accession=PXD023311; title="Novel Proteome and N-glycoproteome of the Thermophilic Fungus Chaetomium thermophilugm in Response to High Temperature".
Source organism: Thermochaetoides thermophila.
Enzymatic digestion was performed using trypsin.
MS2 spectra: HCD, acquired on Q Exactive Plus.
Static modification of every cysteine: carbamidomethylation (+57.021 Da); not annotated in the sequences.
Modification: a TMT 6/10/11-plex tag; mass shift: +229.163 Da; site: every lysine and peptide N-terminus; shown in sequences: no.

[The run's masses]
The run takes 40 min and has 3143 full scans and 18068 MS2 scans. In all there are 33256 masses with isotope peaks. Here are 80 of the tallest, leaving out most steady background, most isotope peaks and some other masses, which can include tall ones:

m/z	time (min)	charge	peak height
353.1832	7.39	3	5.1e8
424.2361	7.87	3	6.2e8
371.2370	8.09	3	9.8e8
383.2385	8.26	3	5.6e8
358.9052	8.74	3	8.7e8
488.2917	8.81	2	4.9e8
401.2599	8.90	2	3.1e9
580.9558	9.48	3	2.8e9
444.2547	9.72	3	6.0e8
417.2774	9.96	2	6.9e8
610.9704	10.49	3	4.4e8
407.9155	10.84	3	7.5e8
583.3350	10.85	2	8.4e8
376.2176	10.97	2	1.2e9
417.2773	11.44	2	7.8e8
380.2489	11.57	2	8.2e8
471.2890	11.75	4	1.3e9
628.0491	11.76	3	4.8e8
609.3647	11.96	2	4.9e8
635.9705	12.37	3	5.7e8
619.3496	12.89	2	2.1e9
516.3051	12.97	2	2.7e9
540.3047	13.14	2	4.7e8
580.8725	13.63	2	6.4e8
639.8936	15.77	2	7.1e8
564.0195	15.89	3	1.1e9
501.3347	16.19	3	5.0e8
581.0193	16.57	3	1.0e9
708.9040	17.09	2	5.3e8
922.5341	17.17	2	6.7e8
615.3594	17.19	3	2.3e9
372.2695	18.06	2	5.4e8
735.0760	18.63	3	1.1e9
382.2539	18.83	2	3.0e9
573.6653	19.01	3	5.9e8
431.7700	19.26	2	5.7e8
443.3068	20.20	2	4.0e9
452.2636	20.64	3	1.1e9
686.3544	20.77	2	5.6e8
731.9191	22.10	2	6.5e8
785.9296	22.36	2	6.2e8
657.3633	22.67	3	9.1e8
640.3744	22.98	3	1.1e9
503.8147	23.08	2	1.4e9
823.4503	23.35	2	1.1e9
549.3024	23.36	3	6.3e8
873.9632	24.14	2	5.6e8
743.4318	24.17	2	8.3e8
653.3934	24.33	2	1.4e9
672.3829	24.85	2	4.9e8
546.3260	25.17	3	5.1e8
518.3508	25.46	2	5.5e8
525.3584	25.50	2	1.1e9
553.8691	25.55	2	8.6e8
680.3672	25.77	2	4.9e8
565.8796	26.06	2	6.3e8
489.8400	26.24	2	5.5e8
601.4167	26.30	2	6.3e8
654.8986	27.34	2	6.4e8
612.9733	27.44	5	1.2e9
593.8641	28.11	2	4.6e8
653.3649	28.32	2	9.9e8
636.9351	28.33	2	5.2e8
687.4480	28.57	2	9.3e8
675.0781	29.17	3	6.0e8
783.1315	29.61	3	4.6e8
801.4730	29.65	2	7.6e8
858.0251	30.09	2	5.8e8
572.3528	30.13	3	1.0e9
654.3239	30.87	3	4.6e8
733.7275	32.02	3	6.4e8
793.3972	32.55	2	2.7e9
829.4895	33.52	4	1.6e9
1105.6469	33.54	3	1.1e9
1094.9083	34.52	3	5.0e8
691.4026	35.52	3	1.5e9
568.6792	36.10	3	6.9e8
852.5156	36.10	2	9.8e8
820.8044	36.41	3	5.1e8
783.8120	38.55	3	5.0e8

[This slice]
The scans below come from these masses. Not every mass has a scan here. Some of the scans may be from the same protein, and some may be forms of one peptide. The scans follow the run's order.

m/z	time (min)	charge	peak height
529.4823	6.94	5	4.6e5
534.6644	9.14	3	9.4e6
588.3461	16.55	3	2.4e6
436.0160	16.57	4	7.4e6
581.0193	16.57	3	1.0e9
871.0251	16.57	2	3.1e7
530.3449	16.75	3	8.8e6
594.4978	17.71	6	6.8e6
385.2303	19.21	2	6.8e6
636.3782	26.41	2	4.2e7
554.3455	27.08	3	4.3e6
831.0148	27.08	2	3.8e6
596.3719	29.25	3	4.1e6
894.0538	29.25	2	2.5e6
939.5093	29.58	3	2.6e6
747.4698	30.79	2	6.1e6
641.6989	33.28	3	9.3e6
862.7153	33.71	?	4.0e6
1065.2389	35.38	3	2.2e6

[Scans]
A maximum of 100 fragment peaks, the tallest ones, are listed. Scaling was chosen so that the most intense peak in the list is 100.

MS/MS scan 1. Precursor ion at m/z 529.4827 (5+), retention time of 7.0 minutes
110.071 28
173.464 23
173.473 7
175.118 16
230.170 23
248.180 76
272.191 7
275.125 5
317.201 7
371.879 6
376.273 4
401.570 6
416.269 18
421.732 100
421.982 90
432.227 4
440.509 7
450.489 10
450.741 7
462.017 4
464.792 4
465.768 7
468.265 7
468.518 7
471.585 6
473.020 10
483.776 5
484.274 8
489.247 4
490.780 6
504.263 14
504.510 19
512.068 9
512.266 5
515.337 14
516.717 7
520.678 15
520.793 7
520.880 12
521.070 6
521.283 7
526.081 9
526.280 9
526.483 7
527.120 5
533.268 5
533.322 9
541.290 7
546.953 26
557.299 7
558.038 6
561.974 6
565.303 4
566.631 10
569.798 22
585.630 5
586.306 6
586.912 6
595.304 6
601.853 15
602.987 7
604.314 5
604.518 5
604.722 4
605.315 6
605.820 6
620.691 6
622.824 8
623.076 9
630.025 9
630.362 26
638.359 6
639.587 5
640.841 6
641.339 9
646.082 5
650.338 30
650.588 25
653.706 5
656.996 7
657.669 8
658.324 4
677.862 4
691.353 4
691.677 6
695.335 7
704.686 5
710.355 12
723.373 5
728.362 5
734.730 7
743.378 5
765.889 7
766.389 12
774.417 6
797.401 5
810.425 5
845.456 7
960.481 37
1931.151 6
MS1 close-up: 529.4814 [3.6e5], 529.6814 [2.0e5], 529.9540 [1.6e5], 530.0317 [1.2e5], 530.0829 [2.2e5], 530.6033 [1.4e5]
Match: no reliable match

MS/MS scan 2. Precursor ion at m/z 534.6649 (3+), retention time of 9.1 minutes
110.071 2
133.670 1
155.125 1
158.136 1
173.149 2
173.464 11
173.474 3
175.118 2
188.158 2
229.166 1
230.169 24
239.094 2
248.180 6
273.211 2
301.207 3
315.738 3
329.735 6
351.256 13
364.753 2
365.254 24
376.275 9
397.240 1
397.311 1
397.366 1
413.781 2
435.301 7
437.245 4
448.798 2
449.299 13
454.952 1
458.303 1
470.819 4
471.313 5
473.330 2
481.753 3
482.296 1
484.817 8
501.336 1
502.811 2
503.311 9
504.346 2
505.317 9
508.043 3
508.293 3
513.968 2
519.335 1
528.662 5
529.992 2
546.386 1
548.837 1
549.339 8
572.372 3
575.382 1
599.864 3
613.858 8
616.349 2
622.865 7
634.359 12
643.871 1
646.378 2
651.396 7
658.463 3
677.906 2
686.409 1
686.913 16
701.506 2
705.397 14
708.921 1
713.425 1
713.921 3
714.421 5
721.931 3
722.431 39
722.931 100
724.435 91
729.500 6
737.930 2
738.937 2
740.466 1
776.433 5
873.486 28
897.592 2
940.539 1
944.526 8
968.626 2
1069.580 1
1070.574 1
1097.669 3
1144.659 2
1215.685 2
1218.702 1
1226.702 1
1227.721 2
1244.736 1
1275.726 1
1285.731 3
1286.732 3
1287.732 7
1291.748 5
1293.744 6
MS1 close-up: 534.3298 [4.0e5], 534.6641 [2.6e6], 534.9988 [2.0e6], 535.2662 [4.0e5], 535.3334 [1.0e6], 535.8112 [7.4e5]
Match: AKAPAAEEK 0.99
Fragment assignments:
- 376.275: y1
- 505.317: y2
- 634.359: y3
- 705.397: y4
- 776.433: y5
- 873.486: y6
- 437.245: y6 2+
- 944.526: y7
- 651.396: y8 2+
- 301.207: b1
- 658.463: b2
- 329.735: b2 2+
- 729.500: b3
- 365.254: b3 2+
- 413.781: b4 2+
- 897.592: b5
- 449.299: b5 2+
- 968.626: b6
- 484.817: b6 2+
- 1097.669: b7
- 549.339: b7 2+
- 1226.702: b8
- 613.858: b8 2+
- 616.349: y3-H2O
- 273.211: a1
- 701.506: a3
- 528.662: parent-H2O 3+
- 230.169: whole tag

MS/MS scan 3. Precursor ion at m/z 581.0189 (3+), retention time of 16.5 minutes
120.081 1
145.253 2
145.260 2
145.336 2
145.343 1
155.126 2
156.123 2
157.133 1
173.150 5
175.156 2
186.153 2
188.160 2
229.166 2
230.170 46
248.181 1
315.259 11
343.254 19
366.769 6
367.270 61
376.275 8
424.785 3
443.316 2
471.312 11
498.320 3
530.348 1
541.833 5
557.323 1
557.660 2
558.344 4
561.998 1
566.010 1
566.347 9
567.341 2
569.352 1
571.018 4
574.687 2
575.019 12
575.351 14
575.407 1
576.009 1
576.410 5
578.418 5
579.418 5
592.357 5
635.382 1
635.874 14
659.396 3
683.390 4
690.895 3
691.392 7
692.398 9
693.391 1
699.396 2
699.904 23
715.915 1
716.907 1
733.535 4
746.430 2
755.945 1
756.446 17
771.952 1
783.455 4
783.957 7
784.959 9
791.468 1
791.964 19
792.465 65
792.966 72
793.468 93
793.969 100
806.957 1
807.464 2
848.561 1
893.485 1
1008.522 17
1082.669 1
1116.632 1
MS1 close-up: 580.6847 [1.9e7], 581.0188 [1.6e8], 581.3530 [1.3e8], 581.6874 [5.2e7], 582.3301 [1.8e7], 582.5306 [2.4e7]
Match: LQSTSFDKK 0.99
Fragment assignments:
- 376.275: y1
- 733.535: y2
- 367.270: y2 2+
- 848.561: y3
- 424.785: y3 2+
- 498.320: y4 2+
- 1082.669: y5
- 541.833: y5 2+
- 592.357: y6 2+
- 635.874: y7 2+
- 699.904: y8 2+
- 343.254: b1
- 471.312: b2
- 558.344: b3
- 659.396: b4
- 746.430: b5
- 893.485: b6
- 1008.522: b7
- 683.390: b8 2+
- 690.895: y8-H2O 2+
- 691.392: y8-NH3 2+
- 315.259: a1
- 443.316: a2
- 530.348: a3
- 575.019: parent-H2O 3+
- 575.351: parent-NH3 3+
- 120.081: F immonium
- 230.170: whole tag

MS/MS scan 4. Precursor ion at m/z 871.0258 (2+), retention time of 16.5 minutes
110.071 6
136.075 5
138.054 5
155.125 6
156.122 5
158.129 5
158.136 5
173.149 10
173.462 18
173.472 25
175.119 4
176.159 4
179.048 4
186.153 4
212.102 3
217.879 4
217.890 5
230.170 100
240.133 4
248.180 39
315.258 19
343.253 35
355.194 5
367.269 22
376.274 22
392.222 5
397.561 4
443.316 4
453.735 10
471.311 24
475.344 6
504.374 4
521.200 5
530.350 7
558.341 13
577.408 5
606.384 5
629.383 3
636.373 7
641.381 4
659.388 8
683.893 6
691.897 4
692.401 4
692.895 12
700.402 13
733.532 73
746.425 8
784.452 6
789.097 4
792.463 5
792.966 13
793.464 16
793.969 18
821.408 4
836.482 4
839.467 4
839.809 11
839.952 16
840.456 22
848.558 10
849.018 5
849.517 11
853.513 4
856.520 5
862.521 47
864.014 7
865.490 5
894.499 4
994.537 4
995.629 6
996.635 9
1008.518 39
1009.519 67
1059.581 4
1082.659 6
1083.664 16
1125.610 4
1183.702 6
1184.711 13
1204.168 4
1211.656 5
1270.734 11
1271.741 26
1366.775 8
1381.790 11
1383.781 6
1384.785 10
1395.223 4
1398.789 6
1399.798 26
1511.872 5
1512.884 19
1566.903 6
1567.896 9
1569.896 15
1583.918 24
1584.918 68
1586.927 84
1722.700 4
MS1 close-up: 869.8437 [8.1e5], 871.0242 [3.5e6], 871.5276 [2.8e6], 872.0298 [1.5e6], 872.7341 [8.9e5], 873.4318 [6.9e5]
The same neutral mass as scan 3, in a different charge state and at about the same time. Recurring here: scan 3's b3, b4, b5, b7, y1, y2, y3 and y5.
Match: LQSTSFDKK 0.99
Fragment assignments:
- 376.274: y1
- 733.532: y2
- 848.558: y3
- 995.629: y4
- 1082.659: y5
- 1183.702: y6
- 1270.734: y7
- 1398.789: y8
- 343.253: b1
- 471.311: b2
- 558.341: b3
- 659.388: b4
- 746.425: b5
- 1008.518: b7
- 641.381: b4-H2O
- 315.258: a1
- 443.316: a2
- 530.350: a3
- 230.170: whole tag

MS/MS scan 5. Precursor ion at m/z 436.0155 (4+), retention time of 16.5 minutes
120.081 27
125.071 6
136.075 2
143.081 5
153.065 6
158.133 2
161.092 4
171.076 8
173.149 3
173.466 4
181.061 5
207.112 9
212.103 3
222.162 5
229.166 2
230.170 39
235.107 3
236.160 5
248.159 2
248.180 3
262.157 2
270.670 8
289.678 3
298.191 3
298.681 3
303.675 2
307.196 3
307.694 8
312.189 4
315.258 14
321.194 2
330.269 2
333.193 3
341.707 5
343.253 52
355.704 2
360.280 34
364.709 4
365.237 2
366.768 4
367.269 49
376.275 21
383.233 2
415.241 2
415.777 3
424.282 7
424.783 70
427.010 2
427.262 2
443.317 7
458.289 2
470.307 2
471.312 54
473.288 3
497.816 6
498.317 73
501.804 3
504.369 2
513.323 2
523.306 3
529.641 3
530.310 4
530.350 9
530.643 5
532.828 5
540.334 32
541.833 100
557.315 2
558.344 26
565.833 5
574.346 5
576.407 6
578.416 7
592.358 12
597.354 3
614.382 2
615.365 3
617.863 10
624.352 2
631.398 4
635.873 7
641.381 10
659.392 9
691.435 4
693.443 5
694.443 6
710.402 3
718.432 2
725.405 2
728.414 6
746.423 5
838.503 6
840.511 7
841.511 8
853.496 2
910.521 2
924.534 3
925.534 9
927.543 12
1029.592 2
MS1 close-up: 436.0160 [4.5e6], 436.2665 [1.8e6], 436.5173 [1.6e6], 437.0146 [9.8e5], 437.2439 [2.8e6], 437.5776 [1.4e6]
The same neutral mass as scan 3, in a different charge state and at about the same time. Recurring here: scan 3's b5, y1, y2 2+, y3 2+, y4 2+, y5 2+, y6 2+ and y7 2+.
Match: LQSTSFDKK 0.99
Fragment assignments:
- 376.275: y1
- 367.269: y2 2+
- 424.783: y3 2+
- 498.317: y4 2+
- 541.833: y5 2+
- 592.358: y6 2+
- 635.873: y7 2+
- 343.253: b1
- 471.312: b2
- 558.344: b3
- 659.392: b4
- 746.423: b5
- 415.777: y3-H2O 2+
- 532.828: y5-H2O 2+
- 540.334: b3-H2O
- 641.381: b4-H2O
- 728.414: b5-H2O
- 315.258: a1
- 443.317: a2
- 530.350: a3
- 631.398: a4
- 718.432: a5
- 207.112: internal-SF-CO
- 235.107: internal-SF
- 473.288: internal-DK
- 120.081: F immonium
- 230.170: whole tag

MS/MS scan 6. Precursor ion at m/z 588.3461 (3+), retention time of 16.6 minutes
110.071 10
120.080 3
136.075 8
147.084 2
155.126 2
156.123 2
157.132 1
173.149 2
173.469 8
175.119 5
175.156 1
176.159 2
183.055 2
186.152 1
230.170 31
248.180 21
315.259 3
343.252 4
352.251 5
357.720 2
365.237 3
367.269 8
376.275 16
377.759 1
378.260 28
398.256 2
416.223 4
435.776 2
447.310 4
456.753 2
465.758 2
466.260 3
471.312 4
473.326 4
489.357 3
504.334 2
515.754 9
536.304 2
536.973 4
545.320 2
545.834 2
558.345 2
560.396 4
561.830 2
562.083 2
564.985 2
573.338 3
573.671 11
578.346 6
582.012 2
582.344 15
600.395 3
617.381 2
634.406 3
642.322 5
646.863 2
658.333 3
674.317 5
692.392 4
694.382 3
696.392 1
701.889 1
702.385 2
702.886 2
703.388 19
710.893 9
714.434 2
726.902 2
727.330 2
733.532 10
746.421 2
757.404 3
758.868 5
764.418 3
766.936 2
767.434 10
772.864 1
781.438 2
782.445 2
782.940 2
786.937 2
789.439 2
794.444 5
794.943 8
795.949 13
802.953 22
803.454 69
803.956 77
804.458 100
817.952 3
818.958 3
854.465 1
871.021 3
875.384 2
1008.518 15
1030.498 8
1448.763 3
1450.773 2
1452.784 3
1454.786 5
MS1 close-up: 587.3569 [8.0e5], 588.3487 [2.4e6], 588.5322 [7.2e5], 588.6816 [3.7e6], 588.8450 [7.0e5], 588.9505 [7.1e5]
Match: LQSTSFDKK with a sodium ion in place of a proton (+21.982 Da) (unlocalised) 0.40
Fragment assignments:
- 376.275: y1
- 733.532: y2
- 367.269: y2 2+
- 435.776: y3 2+
- 646.863: y7 2+
- 710.893: y8 2+
- 343.252: b1
- 471.312: b2
- 558.345: b3
- 746.421: b5
- 1030.498: b7
- 694.382: b8 2+
- 701.889: y8-H2O 2+
- 702.385: y8-NH3 2+
- 315.259: a1
- 582.344: parent-H2O 3+
- 120.080: F immonium
- 230.170: whole tag
- 702.886: y8-NH3 2+ 13C

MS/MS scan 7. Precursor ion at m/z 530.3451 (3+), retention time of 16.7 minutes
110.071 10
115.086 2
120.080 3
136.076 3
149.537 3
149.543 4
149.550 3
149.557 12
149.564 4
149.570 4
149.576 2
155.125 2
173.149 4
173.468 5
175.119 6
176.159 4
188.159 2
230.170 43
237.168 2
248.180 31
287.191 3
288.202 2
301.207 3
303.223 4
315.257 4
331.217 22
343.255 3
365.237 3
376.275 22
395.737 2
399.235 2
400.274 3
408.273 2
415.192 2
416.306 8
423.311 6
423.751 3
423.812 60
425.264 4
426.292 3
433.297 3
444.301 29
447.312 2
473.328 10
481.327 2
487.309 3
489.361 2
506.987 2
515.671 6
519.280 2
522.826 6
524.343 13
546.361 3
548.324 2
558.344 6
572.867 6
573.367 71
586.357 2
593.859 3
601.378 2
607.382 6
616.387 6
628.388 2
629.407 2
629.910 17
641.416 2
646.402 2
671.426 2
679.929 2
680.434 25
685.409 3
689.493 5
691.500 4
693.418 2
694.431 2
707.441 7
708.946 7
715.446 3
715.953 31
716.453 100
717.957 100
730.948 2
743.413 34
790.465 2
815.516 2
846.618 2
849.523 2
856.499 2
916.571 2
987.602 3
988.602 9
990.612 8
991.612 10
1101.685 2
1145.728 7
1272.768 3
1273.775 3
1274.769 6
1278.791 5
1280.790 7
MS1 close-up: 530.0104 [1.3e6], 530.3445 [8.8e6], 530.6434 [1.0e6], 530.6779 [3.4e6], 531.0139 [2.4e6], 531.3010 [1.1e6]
Match: TIPSDLKK 0.99
Fragment assignments:
- 376.275: y1
- 846.618: y3
- 423.812: y3 2+
- 481.327: y4 2+
- 1145.728: y6
- 573.367: y6 2+
- 629.910: y7 2+
- 331.217: b1
- 444.301: b2
- 628.388: b4
- 743.413: b5
- 856.499: b6
- 607.382: b7 2+
- 426.292: b2-H2O
- 303.223: a1
- 416.306: a2
- 524.343: parent-H2O 3+
- 230.170: whole tag

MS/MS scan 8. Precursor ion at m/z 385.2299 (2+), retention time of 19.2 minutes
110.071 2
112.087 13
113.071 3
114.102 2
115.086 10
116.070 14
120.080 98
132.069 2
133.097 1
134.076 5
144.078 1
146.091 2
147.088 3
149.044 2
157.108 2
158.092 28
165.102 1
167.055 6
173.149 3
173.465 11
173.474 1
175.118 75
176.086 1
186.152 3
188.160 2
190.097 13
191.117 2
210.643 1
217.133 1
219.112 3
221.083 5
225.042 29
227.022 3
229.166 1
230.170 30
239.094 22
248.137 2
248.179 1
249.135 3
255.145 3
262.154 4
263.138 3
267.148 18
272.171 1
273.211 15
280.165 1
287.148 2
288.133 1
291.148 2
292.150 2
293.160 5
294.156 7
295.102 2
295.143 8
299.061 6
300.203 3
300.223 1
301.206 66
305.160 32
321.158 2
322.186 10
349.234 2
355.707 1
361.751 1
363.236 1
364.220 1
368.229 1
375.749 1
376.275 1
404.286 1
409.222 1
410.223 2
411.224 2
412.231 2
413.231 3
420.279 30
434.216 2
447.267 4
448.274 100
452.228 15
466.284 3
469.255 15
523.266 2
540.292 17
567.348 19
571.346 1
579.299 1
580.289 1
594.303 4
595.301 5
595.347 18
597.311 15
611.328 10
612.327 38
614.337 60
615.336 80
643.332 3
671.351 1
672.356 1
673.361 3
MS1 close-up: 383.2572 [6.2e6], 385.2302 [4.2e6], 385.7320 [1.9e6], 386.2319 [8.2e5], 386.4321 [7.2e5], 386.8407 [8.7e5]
Match: unassigned

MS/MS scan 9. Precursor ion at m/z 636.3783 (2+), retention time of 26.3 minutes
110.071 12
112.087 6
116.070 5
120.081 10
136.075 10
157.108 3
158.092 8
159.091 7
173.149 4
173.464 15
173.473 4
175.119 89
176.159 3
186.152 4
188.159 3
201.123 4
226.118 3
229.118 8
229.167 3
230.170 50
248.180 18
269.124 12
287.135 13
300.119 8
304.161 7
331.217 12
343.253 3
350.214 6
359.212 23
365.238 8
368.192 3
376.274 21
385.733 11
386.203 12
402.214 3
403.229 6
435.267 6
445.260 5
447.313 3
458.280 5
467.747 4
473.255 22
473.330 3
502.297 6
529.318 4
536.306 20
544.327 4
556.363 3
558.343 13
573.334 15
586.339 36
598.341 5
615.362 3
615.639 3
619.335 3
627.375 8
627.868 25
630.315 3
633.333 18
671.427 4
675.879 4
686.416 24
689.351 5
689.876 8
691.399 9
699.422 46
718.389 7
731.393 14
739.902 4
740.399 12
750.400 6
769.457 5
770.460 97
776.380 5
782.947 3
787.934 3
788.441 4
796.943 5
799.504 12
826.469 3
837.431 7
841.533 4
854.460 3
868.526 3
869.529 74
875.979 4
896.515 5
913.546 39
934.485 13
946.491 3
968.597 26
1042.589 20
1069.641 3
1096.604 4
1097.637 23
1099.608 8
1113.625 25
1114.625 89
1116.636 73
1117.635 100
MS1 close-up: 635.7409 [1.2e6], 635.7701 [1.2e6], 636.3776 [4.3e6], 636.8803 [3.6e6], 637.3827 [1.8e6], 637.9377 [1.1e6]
Match: ENLLAVVER 0.99
Fragment assignments:
- 175.119: y1
- 304.161: y2
- 403.229: y3
- 502.297: y4
- 573.334: y5
- 686.416: y6
- 799.504: y7
- 913.546: y8
- 359.212: b1
- 473.255: b2
- 586.339: b3
- 699.422: b4
- 770.460: b5
- 869.529: b6
- 968.597: b7
- 1097.637: b8
- 157.108: y1-H2O
- 158.092: y1-NH3
- 287.135: y2-NH3
- 386.203: y3-NH3
- 896.515: y8-NH3
- 331.217: a1
- 445.260: a2
- 558.343: a3
- 671.427: a4
- 841.533: a6
- 1069.641: a8
- 627.375: parent-H2O 2+
- 627.868: parent-NH3 2+
- 201.123: internal-VE-CO
- 229.118: internal-VE
- 112.087: R-NH3 immonium
- 230.170: whole tag

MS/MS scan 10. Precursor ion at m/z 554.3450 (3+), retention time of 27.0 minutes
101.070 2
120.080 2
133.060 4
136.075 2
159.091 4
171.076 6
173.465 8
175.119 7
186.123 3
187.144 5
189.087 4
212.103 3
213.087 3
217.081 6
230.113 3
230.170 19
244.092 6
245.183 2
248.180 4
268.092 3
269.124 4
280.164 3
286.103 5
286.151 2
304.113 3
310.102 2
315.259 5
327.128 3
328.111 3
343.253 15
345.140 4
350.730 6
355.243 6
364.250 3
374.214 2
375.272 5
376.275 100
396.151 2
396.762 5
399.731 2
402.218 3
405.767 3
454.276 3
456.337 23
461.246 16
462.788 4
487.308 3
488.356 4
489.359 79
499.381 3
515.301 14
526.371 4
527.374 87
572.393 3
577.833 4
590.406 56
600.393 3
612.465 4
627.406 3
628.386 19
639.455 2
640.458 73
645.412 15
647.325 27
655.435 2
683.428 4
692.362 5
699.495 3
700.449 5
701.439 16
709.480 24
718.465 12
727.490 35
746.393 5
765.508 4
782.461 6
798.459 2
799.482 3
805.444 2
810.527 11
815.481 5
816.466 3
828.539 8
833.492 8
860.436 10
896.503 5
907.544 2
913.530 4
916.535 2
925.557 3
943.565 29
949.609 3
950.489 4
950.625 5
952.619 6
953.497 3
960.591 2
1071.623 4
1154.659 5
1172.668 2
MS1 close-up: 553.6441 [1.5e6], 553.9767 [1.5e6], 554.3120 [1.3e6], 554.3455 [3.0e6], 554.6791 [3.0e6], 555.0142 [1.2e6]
Match: LLALSTDQTIK 0.99
Fragment assignments:
- 376.275: y1
- 489.359: y2
- 245.183: y2 2+
- 590.406: y3
- 718.465: y4
- 833.492: y5
- 343.253: b1
- 456.337: b2
- 527.374: b3
- 640.458: b4
- 727.490: b5
- 828.539: b6
- 943.565: b7
- 1071.623: b8
- 1172.668: b9
- 572.393: y3-H2O
- 700.449: y4-H2O
- 701.439: y4-NH3
- 350.730: y4-H2O 2+
- 815.481: y5-H2O
- 816.466: y5-NH3
- 916.535: y6-H2O
- 709.480: b5-H2O
- 810.527: b6-H2O
- 925.557: b7-H2O
- 1154.659: b9-H2O
- 315.259: a1
- 499.381: a3
- 612.465: a4
- 699.495: a5
- 171.076: internal-ST-H2O
- 189.087: internal-ST
- 212.103: internal-QT-H2O
- 217.081: internal-TD
- 230.113: internal-QT
- 244.092: internal-DQ
- 286.103: internal-STD-H2O
- 304.113: internal-STD
- 327.128: internal-TDQ-H2O
- 345.140: internal-TDQ
- 101.070: Q immonium
- 230.170: whole tag

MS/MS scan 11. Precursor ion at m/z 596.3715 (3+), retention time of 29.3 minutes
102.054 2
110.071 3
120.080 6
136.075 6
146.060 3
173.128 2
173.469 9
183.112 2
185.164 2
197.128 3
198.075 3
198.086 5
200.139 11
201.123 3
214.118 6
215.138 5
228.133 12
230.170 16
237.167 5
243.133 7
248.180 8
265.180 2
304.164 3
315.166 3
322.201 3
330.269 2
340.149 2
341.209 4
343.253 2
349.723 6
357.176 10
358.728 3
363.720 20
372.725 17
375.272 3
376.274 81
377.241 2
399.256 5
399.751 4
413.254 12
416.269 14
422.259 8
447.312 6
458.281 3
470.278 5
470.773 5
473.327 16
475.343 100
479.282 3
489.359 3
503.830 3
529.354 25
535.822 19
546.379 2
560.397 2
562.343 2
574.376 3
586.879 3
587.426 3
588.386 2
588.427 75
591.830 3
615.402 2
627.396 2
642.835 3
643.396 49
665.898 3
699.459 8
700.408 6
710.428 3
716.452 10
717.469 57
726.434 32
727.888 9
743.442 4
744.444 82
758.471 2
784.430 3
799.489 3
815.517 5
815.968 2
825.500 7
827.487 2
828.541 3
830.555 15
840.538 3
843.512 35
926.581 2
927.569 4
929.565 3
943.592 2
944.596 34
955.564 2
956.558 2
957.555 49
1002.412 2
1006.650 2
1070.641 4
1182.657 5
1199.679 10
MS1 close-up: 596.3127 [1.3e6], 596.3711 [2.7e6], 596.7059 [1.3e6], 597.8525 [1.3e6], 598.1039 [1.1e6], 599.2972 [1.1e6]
Match: SVLNTVNLEIVK 0.99
Fragment assignments:
- 376.274: y1
- 475.343: y2
- 588.427: y3
- 717.469: y4
- 830.555: y5
- 944.596: y6
- 416.269: b2
- 529.354: b3
- 643.396: b4
- 744.444: b5
- 843.512: b6
- 957.555: b7
- 1070.641: b8
- 1199.679: b9
- 699.459: y4-H2O
- 926.581: y6-H2O
- 927.569: y6-NH3
- 726.434: b5-H2O
- 825.500: b6-H2O
- 1182.657: b9-NH3
- 615.402: a4
- 716.452: a5
- 815.517: a6
- 929.565: a7
- 173.128: internal-TV-CO
- 183.112: internal-TV-H2O
- 200.139: internal-LN-CO
- 201.123: internal-TV
- 214.118: internal-VN
- 215.138: internal-LE-CO
- 228.133: internal-LN
- 243.133: internal-LE
- 315.166: internal-NTV
- 357.176: internal-NLE
- 102.054: E immonium
- 230.170: whole tag

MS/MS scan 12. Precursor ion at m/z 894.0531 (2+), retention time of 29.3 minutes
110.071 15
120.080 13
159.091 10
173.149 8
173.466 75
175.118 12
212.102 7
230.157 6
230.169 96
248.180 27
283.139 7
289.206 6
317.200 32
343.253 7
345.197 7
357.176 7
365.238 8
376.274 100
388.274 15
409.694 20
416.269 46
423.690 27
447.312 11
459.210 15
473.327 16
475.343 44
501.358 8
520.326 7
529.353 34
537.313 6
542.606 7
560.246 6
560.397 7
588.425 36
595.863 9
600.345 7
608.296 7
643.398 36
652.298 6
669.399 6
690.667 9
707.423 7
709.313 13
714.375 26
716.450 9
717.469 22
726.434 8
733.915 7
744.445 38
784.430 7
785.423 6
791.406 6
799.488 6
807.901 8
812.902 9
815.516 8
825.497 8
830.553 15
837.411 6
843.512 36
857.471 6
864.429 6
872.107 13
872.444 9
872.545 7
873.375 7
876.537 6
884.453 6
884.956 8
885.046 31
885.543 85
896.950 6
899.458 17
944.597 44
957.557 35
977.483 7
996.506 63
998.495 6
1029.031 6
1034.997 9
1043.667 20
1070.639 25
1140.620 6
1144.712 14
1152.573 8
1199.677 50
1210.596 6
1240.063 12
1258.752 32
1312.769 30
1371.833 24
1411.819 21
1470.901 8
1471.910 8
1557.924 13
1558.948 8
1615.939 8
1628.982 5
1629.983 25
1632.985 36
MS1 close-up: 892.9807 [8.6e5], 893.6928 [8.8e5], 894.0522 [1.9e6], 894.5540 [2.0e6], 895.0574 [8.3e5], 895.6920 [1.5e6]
Same neutral mass as scan 11, at another charge and at about the same time. Shared peaks include scan 11's b8, b9, y1, y2, y3, y4, y5 and y6.
Match: SVLNTVNLEIVK 0.99
Fragment assignments:
- 376.274: y1
- 475.343: y2
- 588.425: y3
- 717.469: y4
- 830.553: y5
- 944.597: y6
- 1043.667: y7
- 1144.712: y8
- 1258.752: y9
- 1371.833: y10
- 1470.901: y11
- 317.200: b1
- 416.269: b2
- 529.353: b3
- 643.398: b4
- 744.445: b5
- 843.512: b6
- 957.557: b7
- 1070.639: b8
- 1199.677: b9
- 1312.769: b10
- 1411.819: b11
- 726.434: b5-H2O
- 825.497: b6-H2O
- 289.206: a1
- 388.274: a2
- 501.358: a3
- 716.450: a5
- 815.516: a6
- 885.046: parent-H2O 2+
- 885.543: parent-NH3 2+
- 357.176: internal-NLE
- 230.169: whole tag
- 1471.910: y11 13C

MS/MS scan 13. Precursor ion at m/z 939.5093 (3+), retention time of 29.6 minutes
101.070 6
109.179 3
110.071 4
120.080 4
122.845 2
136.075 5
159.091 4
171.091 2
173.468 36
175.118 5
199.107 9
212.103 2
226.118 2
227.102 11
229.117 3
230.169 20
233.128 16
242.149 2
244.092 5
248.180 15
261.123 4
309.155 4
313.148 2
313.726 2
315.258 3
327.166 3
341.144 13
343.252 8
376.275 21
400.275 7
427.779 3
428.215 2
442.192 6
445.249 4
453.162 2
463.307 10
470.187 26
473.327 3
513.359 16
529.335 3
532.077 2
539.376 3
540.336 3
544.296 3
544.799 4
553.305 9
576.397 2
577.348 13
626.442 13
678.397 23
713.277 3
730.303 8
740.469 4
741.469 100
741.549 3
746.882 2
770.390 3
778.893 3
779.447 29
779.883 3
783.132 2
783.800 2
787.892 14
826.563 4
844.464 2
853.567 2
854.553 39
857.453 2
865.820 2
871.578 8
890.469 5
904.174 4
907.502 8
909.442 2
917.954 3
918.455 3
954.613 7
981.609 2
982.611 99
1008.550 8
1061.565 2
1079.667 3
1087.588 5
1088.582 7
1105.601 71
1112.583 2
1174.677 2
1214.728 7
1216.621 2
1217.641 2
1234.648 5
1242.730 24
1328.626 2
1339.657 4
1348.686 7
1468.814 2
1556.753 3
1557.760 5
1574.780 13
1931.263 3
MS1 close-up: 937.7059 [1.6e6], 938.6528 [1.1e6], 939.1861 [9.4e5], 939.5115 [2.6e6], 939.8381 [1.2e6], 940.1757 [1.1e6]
Match: GLLLDIQPYPENEPTQTTNSK 0.98
Fragment assignments:
- 376.275: y1
- 463.307: y2
- 577.348: y3
- 678.397: y4
- 779.447: y5
- 907.502: y6
- 1008.550: y7
- 1105.601: y8
- 553.305: y8 2+
- 1234.648: y9
- 1348.686: y10
- 1574.780: y12
- 787.892: y12 2+
- 917.954: y14 2+
- 400.275: b2
- 513.359: b3
- 626.442: b4
- 741.469: b5
- 854.553: b6
- 982.611: b7
- 1079.667: b8
- 1242.730: b9
- 1468.814: b11
- 890.469: y6-NH3
- 445.249: y6-H2O 2+
- 1087.588: y8-H2O
- 1088.582: y8-NH3
- 544.296: y8-H2O 2+
- 1557.760: y12-NH3
- 778.893: y12-H2O 2+
- 909.442: y14-NH3 2+
- 826.563: a6
- 954.613: a7
- 1214.728: a9
- 199.107: internal-PT
- 226.118: internal-QP
- 227.102: internal-PE
- 229.117: internal-LD
- 233.128: internal-PY-CO
- 242.149: internal-IQ
- 244.092: internal-EN
- 261.123: internal-PY
- 309.155: internal-PTQ-H2O
- 327.166: internal-PTQ
- 341.144: internal-PEN
- 428.215: internal-PTQT
- 442.192: internal-NEPT
- 470.187: internal-PENE
- 730.303: internal-PYPENE
- 101.070: Q immonium
- 136.075: Y immonium
- 230.169: whole tag
- 544.799: y8-H2O 2+ 13C
- 918.455: y14 2+ 13C

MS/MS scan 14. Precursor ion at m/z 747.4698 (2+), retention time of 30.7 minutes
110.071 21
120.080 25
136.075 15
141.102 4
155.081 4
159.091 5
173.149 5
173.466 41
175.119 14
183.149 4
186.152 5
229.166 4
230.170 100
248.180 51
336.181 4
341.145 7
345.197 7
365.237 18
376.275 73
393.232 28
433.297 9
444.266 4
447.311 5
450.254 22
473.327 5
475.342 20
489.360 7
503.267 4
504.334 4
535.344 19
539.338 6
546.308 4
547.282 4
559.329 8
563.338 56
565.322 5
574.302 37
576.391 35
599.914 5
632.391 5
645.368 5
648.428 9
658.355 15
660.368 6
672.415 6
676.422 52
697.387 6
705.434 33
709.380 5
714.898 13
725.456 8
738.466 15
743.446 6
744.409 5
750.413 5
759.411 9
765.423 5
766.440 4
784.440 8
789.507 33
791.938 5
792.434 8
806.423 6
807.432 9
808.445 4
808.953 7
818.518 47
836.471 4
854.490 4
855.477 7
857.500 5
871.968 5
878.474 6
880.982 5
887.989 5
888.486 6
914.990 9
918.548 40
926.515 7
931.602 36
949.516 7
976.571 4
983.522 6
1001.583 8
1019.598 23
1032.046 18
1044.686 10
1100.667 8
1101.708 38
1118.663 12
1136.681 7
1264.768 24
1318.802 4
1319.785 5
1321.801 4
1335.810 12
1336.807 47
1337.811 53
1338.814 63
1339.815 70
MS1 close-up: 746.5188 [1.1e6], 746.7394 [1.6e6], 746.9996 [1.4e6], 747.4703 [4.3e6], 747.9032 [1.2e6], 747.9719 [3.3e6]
Match: YGLLLETVK 0.99
Fragment assignments:
- 376.275: y1
- 475.342: y2
- 576.391: y3
- 705.434: y4
- 818.518: y5
- 931.602: y6
- 1044.686: y7
- 1101.708: y8
- 393.232: b1
- 450.254: b2
- 563.338: b3
- 676.422: b4
- 789.507: b5
- 918.548: b6
- 1019.598: b7
- 1118.663: b8
- 1001.583: b7-H2O
- 365.237: a1
- 535.344: a3
- 648.428: a4
- 738.466: parent-H2O 2+
- 136.075: Y immonium
- 230.170: whole tag

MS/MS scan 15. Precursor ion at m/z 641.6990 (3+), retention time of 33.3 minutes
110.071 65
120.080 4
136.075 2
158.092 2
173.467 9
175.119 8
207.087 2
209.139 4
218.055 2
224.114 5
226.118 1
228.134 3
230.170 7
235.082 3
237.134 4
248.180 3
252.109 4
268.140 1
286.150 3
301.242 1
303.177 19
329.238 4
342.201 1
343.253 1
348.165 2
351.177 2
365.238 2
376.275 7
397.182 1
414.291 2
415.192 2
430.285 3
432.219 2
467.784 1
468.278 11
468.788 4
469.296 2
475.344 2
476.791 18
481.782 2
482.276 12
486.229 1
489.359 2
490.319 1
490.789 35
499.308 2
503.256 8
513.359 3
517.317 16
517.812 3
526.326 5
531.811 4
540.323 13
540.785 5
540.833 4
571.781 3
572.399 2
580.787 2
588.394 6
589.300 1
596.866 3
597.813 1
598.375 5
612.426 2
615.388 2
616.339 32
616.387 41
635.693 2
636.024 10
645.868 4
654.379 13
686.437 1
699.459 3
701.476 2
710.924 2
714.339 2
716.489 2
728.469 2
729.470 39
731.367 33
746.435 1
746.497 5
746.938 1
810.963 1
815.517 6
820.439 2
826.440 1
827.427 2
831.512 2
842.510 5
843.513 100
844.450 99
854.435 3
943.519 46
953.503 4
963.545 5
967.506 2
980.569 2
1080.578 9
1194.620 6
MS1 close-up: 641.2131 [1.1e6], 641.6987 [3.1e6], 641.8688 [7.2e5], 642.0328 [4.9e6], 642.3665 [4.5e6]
Match: VTSVINHVLDLAEQR 0.99
Fragment assignments:
- 175.119: y1
- 303.177: y2
- 432.219: y3
- 503.256: y4
- 616.339: y5
- 731.367: y6
- 844.450: y7
- 943.519: y8
- 1080.578: y9
- 1194.620: y10
- 597.813: y10 2+
- 329.238: b1
- 430.285: b2
- 517.317: b3
- 616.387: b4
- 729.470: b5
- 843.513: b6
- 980.569: b7
- 490.789: b7 2+
- 540.323: b8 2+
- 596.866: b9 2+
- 654.379: b10 2+
- 710.924: b11 2+
- 746.435: b12 2+
- 810.963: b13 2+
- 158.092: y1-NH3
- 286.150: y2-NH3
- 415.192: y3-NH3
- 486.229: y4-NH3
- 714.339: y6-NH3
- 826.440: y7-H2O
- 827.427: y7-NH3
- 589.300: y10-NH3 2+
- 499.308: b3-H2O
- 598.375: b4-H2O
- 963.545: b7-NH3
- 481.782: b7-H2O 2+
- 482.276: b7-NH3 2+
- 531.811: b8-NH3 2+
- 645.868: b10-NH3 2+
- 301.242: a1
- 588.394: a4
- 701.476: a5
- 815.517: a6
- 635.693: parent-H2O 3+
- 636.024: parent-NH3 3+
- 209.139: internal-HV-CO
- 224.114: internal-NH-CO
- 228.134: internal-IN
- 237.134: internal-HV
- 252.109: internal-NH
- 342.201: internal-LDL
- 351.177: internal-NHV
- 110.071: H immonium
- 230.170: whole tag
- 746.938: b12 2+ 13C

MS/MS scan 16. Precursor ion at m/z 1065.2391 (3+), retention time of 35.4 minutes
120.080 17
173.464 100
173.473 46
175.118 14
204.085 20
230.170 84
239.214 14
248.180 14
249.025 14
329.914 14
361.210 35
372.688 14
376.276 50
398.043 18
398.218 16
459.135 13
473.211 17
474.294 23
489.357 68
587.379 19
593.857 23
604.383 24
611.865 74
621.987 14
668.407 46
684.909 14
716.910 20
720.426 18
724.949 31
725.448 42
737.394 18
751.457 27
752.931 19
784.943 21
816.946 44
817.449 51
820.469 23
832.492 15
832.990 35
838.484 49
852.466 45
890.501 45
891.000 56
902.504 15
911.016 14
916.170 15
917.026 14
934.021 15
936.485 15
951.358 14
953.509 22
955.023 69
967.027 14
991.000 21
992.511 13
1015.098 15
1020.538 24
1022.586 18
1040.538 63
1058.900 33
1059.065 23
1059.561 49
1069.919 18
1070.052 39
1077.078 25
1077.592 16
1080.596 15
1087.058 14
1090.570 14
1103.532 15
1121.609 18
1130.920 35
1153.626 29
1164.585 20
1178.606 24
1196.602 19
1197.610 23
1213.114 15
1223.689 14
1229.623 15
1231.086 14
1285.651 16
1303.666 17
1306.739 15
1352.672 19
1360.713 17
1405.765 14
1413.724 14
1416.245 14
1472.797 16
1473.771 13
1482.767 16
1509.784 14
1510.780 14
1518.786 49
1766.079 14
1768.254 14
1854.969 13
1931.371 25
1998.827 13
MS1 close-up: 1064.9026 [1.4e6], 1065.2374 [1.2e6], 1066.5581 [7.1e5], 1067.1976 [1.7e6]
Match: MIIYKDIITDDEMISDSFDLK picked at isotope +1 0.99
Fragment assignments:
- 376.276: y1
- 489.357: y2
- 604.383: y3
- 751.457: y4
- 838.484: y5
- 953.509: y6
- 1040.538: y7
- 1153.626: y8
- 1413.724: y10
- 1303.666: y18 2+
- 361.210: b1
- 474.294: b2
- 587.379: b3
- 611.865: b6 2+
- 668.407: b7 2+
- 724.949: b8 2+
- 832.990: b10 2+
- 890.501: b11 2+
- 955.023: b12 2+
- 1020.538: b13 2+
- 1077.078: b14 2+
- 1352.672: b19 2+
- 820.469: y5-H2O
- 936.485: y6-NH3
- 1213.114: b17-NH3 2+
- 1058.900: parent-H2O 3+
- 120.080: F immonium
- 230.170: whole tag
- 725.448: b8 2+ 13C
- 891.000: b11 2+ 13C

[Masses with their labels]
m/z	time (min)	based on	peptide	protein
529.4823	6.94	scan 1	not assigned	-
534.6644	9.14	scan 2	AKAPAAEEK	Chitin biosynthesis protein (G0S177)
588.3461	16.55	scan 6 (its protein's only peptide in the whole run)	LQSTSFDKK with a sodium ion in place of a proton (+21.982 Da) (unlocalised) (only a guess)	Translationally-controlled tumor protein homolog (G0SHH3), if the peptide is right (rests on one peptide)
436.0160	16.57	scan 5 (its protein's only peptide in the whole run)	LQSTSFDKK	Translationally-controlled tumor protein homolog (G0SHH3) (rests on one peptide)
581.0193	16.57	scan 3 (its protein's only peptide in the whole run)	LQSTSFDKK	Translationally-controlled tumor protein homolog (G0SHH3) (rests on one peptide)
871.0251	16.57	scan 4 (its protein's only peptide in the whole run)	LQSTSFDKK	Translationally-controlled tumor protein homolog (G0SHH3) (rests on one peptide)
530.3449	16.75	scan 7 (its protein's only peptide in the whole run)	TIPSDLKK	Putative RNA splicing factor (G0S0H6) (rests on one peptide)
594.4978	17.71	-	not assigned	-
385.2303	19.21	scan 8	not assigned	-
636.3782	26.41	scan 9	ENLLAVVER	Chitin biosynthesis protein (G0S177)
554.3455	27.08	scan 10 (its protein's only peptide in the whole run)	LLALSTDQTIK	MED16 (rests on one peptide)
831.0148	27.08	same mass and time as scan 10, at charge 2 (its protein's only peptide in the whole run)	LLALSTDQTIK	MED16 (rests on one peptide)
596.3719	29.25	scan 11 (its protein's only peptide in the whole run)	SVLNTVNLEIVK	Uncharacterized protein (G0SE84) (rests on one peptide)
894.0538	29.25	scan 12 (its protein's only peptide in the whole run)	SVLNTVNLEIVK	Uncharacterized protein (G0SE84) (rests on one peptide)
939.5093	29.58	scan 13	GLLLDIQPYPENEPTQTTNSK	Uncharacterized protein (G0S360)
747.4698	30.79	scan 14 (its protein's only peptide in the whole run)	YGLLLETVK	Putative rho1 guanine nucleotide exchange factor (G0S1F9) (rests on one peptide)
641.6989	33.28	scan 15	VTSVINHVLDLAEQR	Uncharacterized protein (G0S360)
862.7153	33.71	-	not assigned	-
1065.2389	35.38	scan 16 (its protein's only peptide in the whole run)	MIIYKDIITDDEMISDSFDLK picked at isotope +1	Translationally-controlled tumor protein homolog (G0SHH3) (rests on one peptide)

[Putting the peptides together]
- Scans 2 and 9: 2 peptides of Chitin biosynthesis protein (CTHT_0012620, G0S177, Chaetomium thermophilum). These scans cover residues 185-193 and 368-376 of its 399 residues.
- Scans 3, 4, 5 and 16: 2 peptides of Translationally-controlled tumor protein homolog (CTHT_0070020, G0SHH3, Chaetomium thermophilum). These scans cover residues 1-21 and 74-82 of its 170 residues. Scan 6 may belong here too.
- Scans 13 and 15: 2 peptides of Uncharacterized protein (CTHT_0019780, G0S360, Chaetomium thermophilum). These scans cover residues 173-208 of its 1003 residues.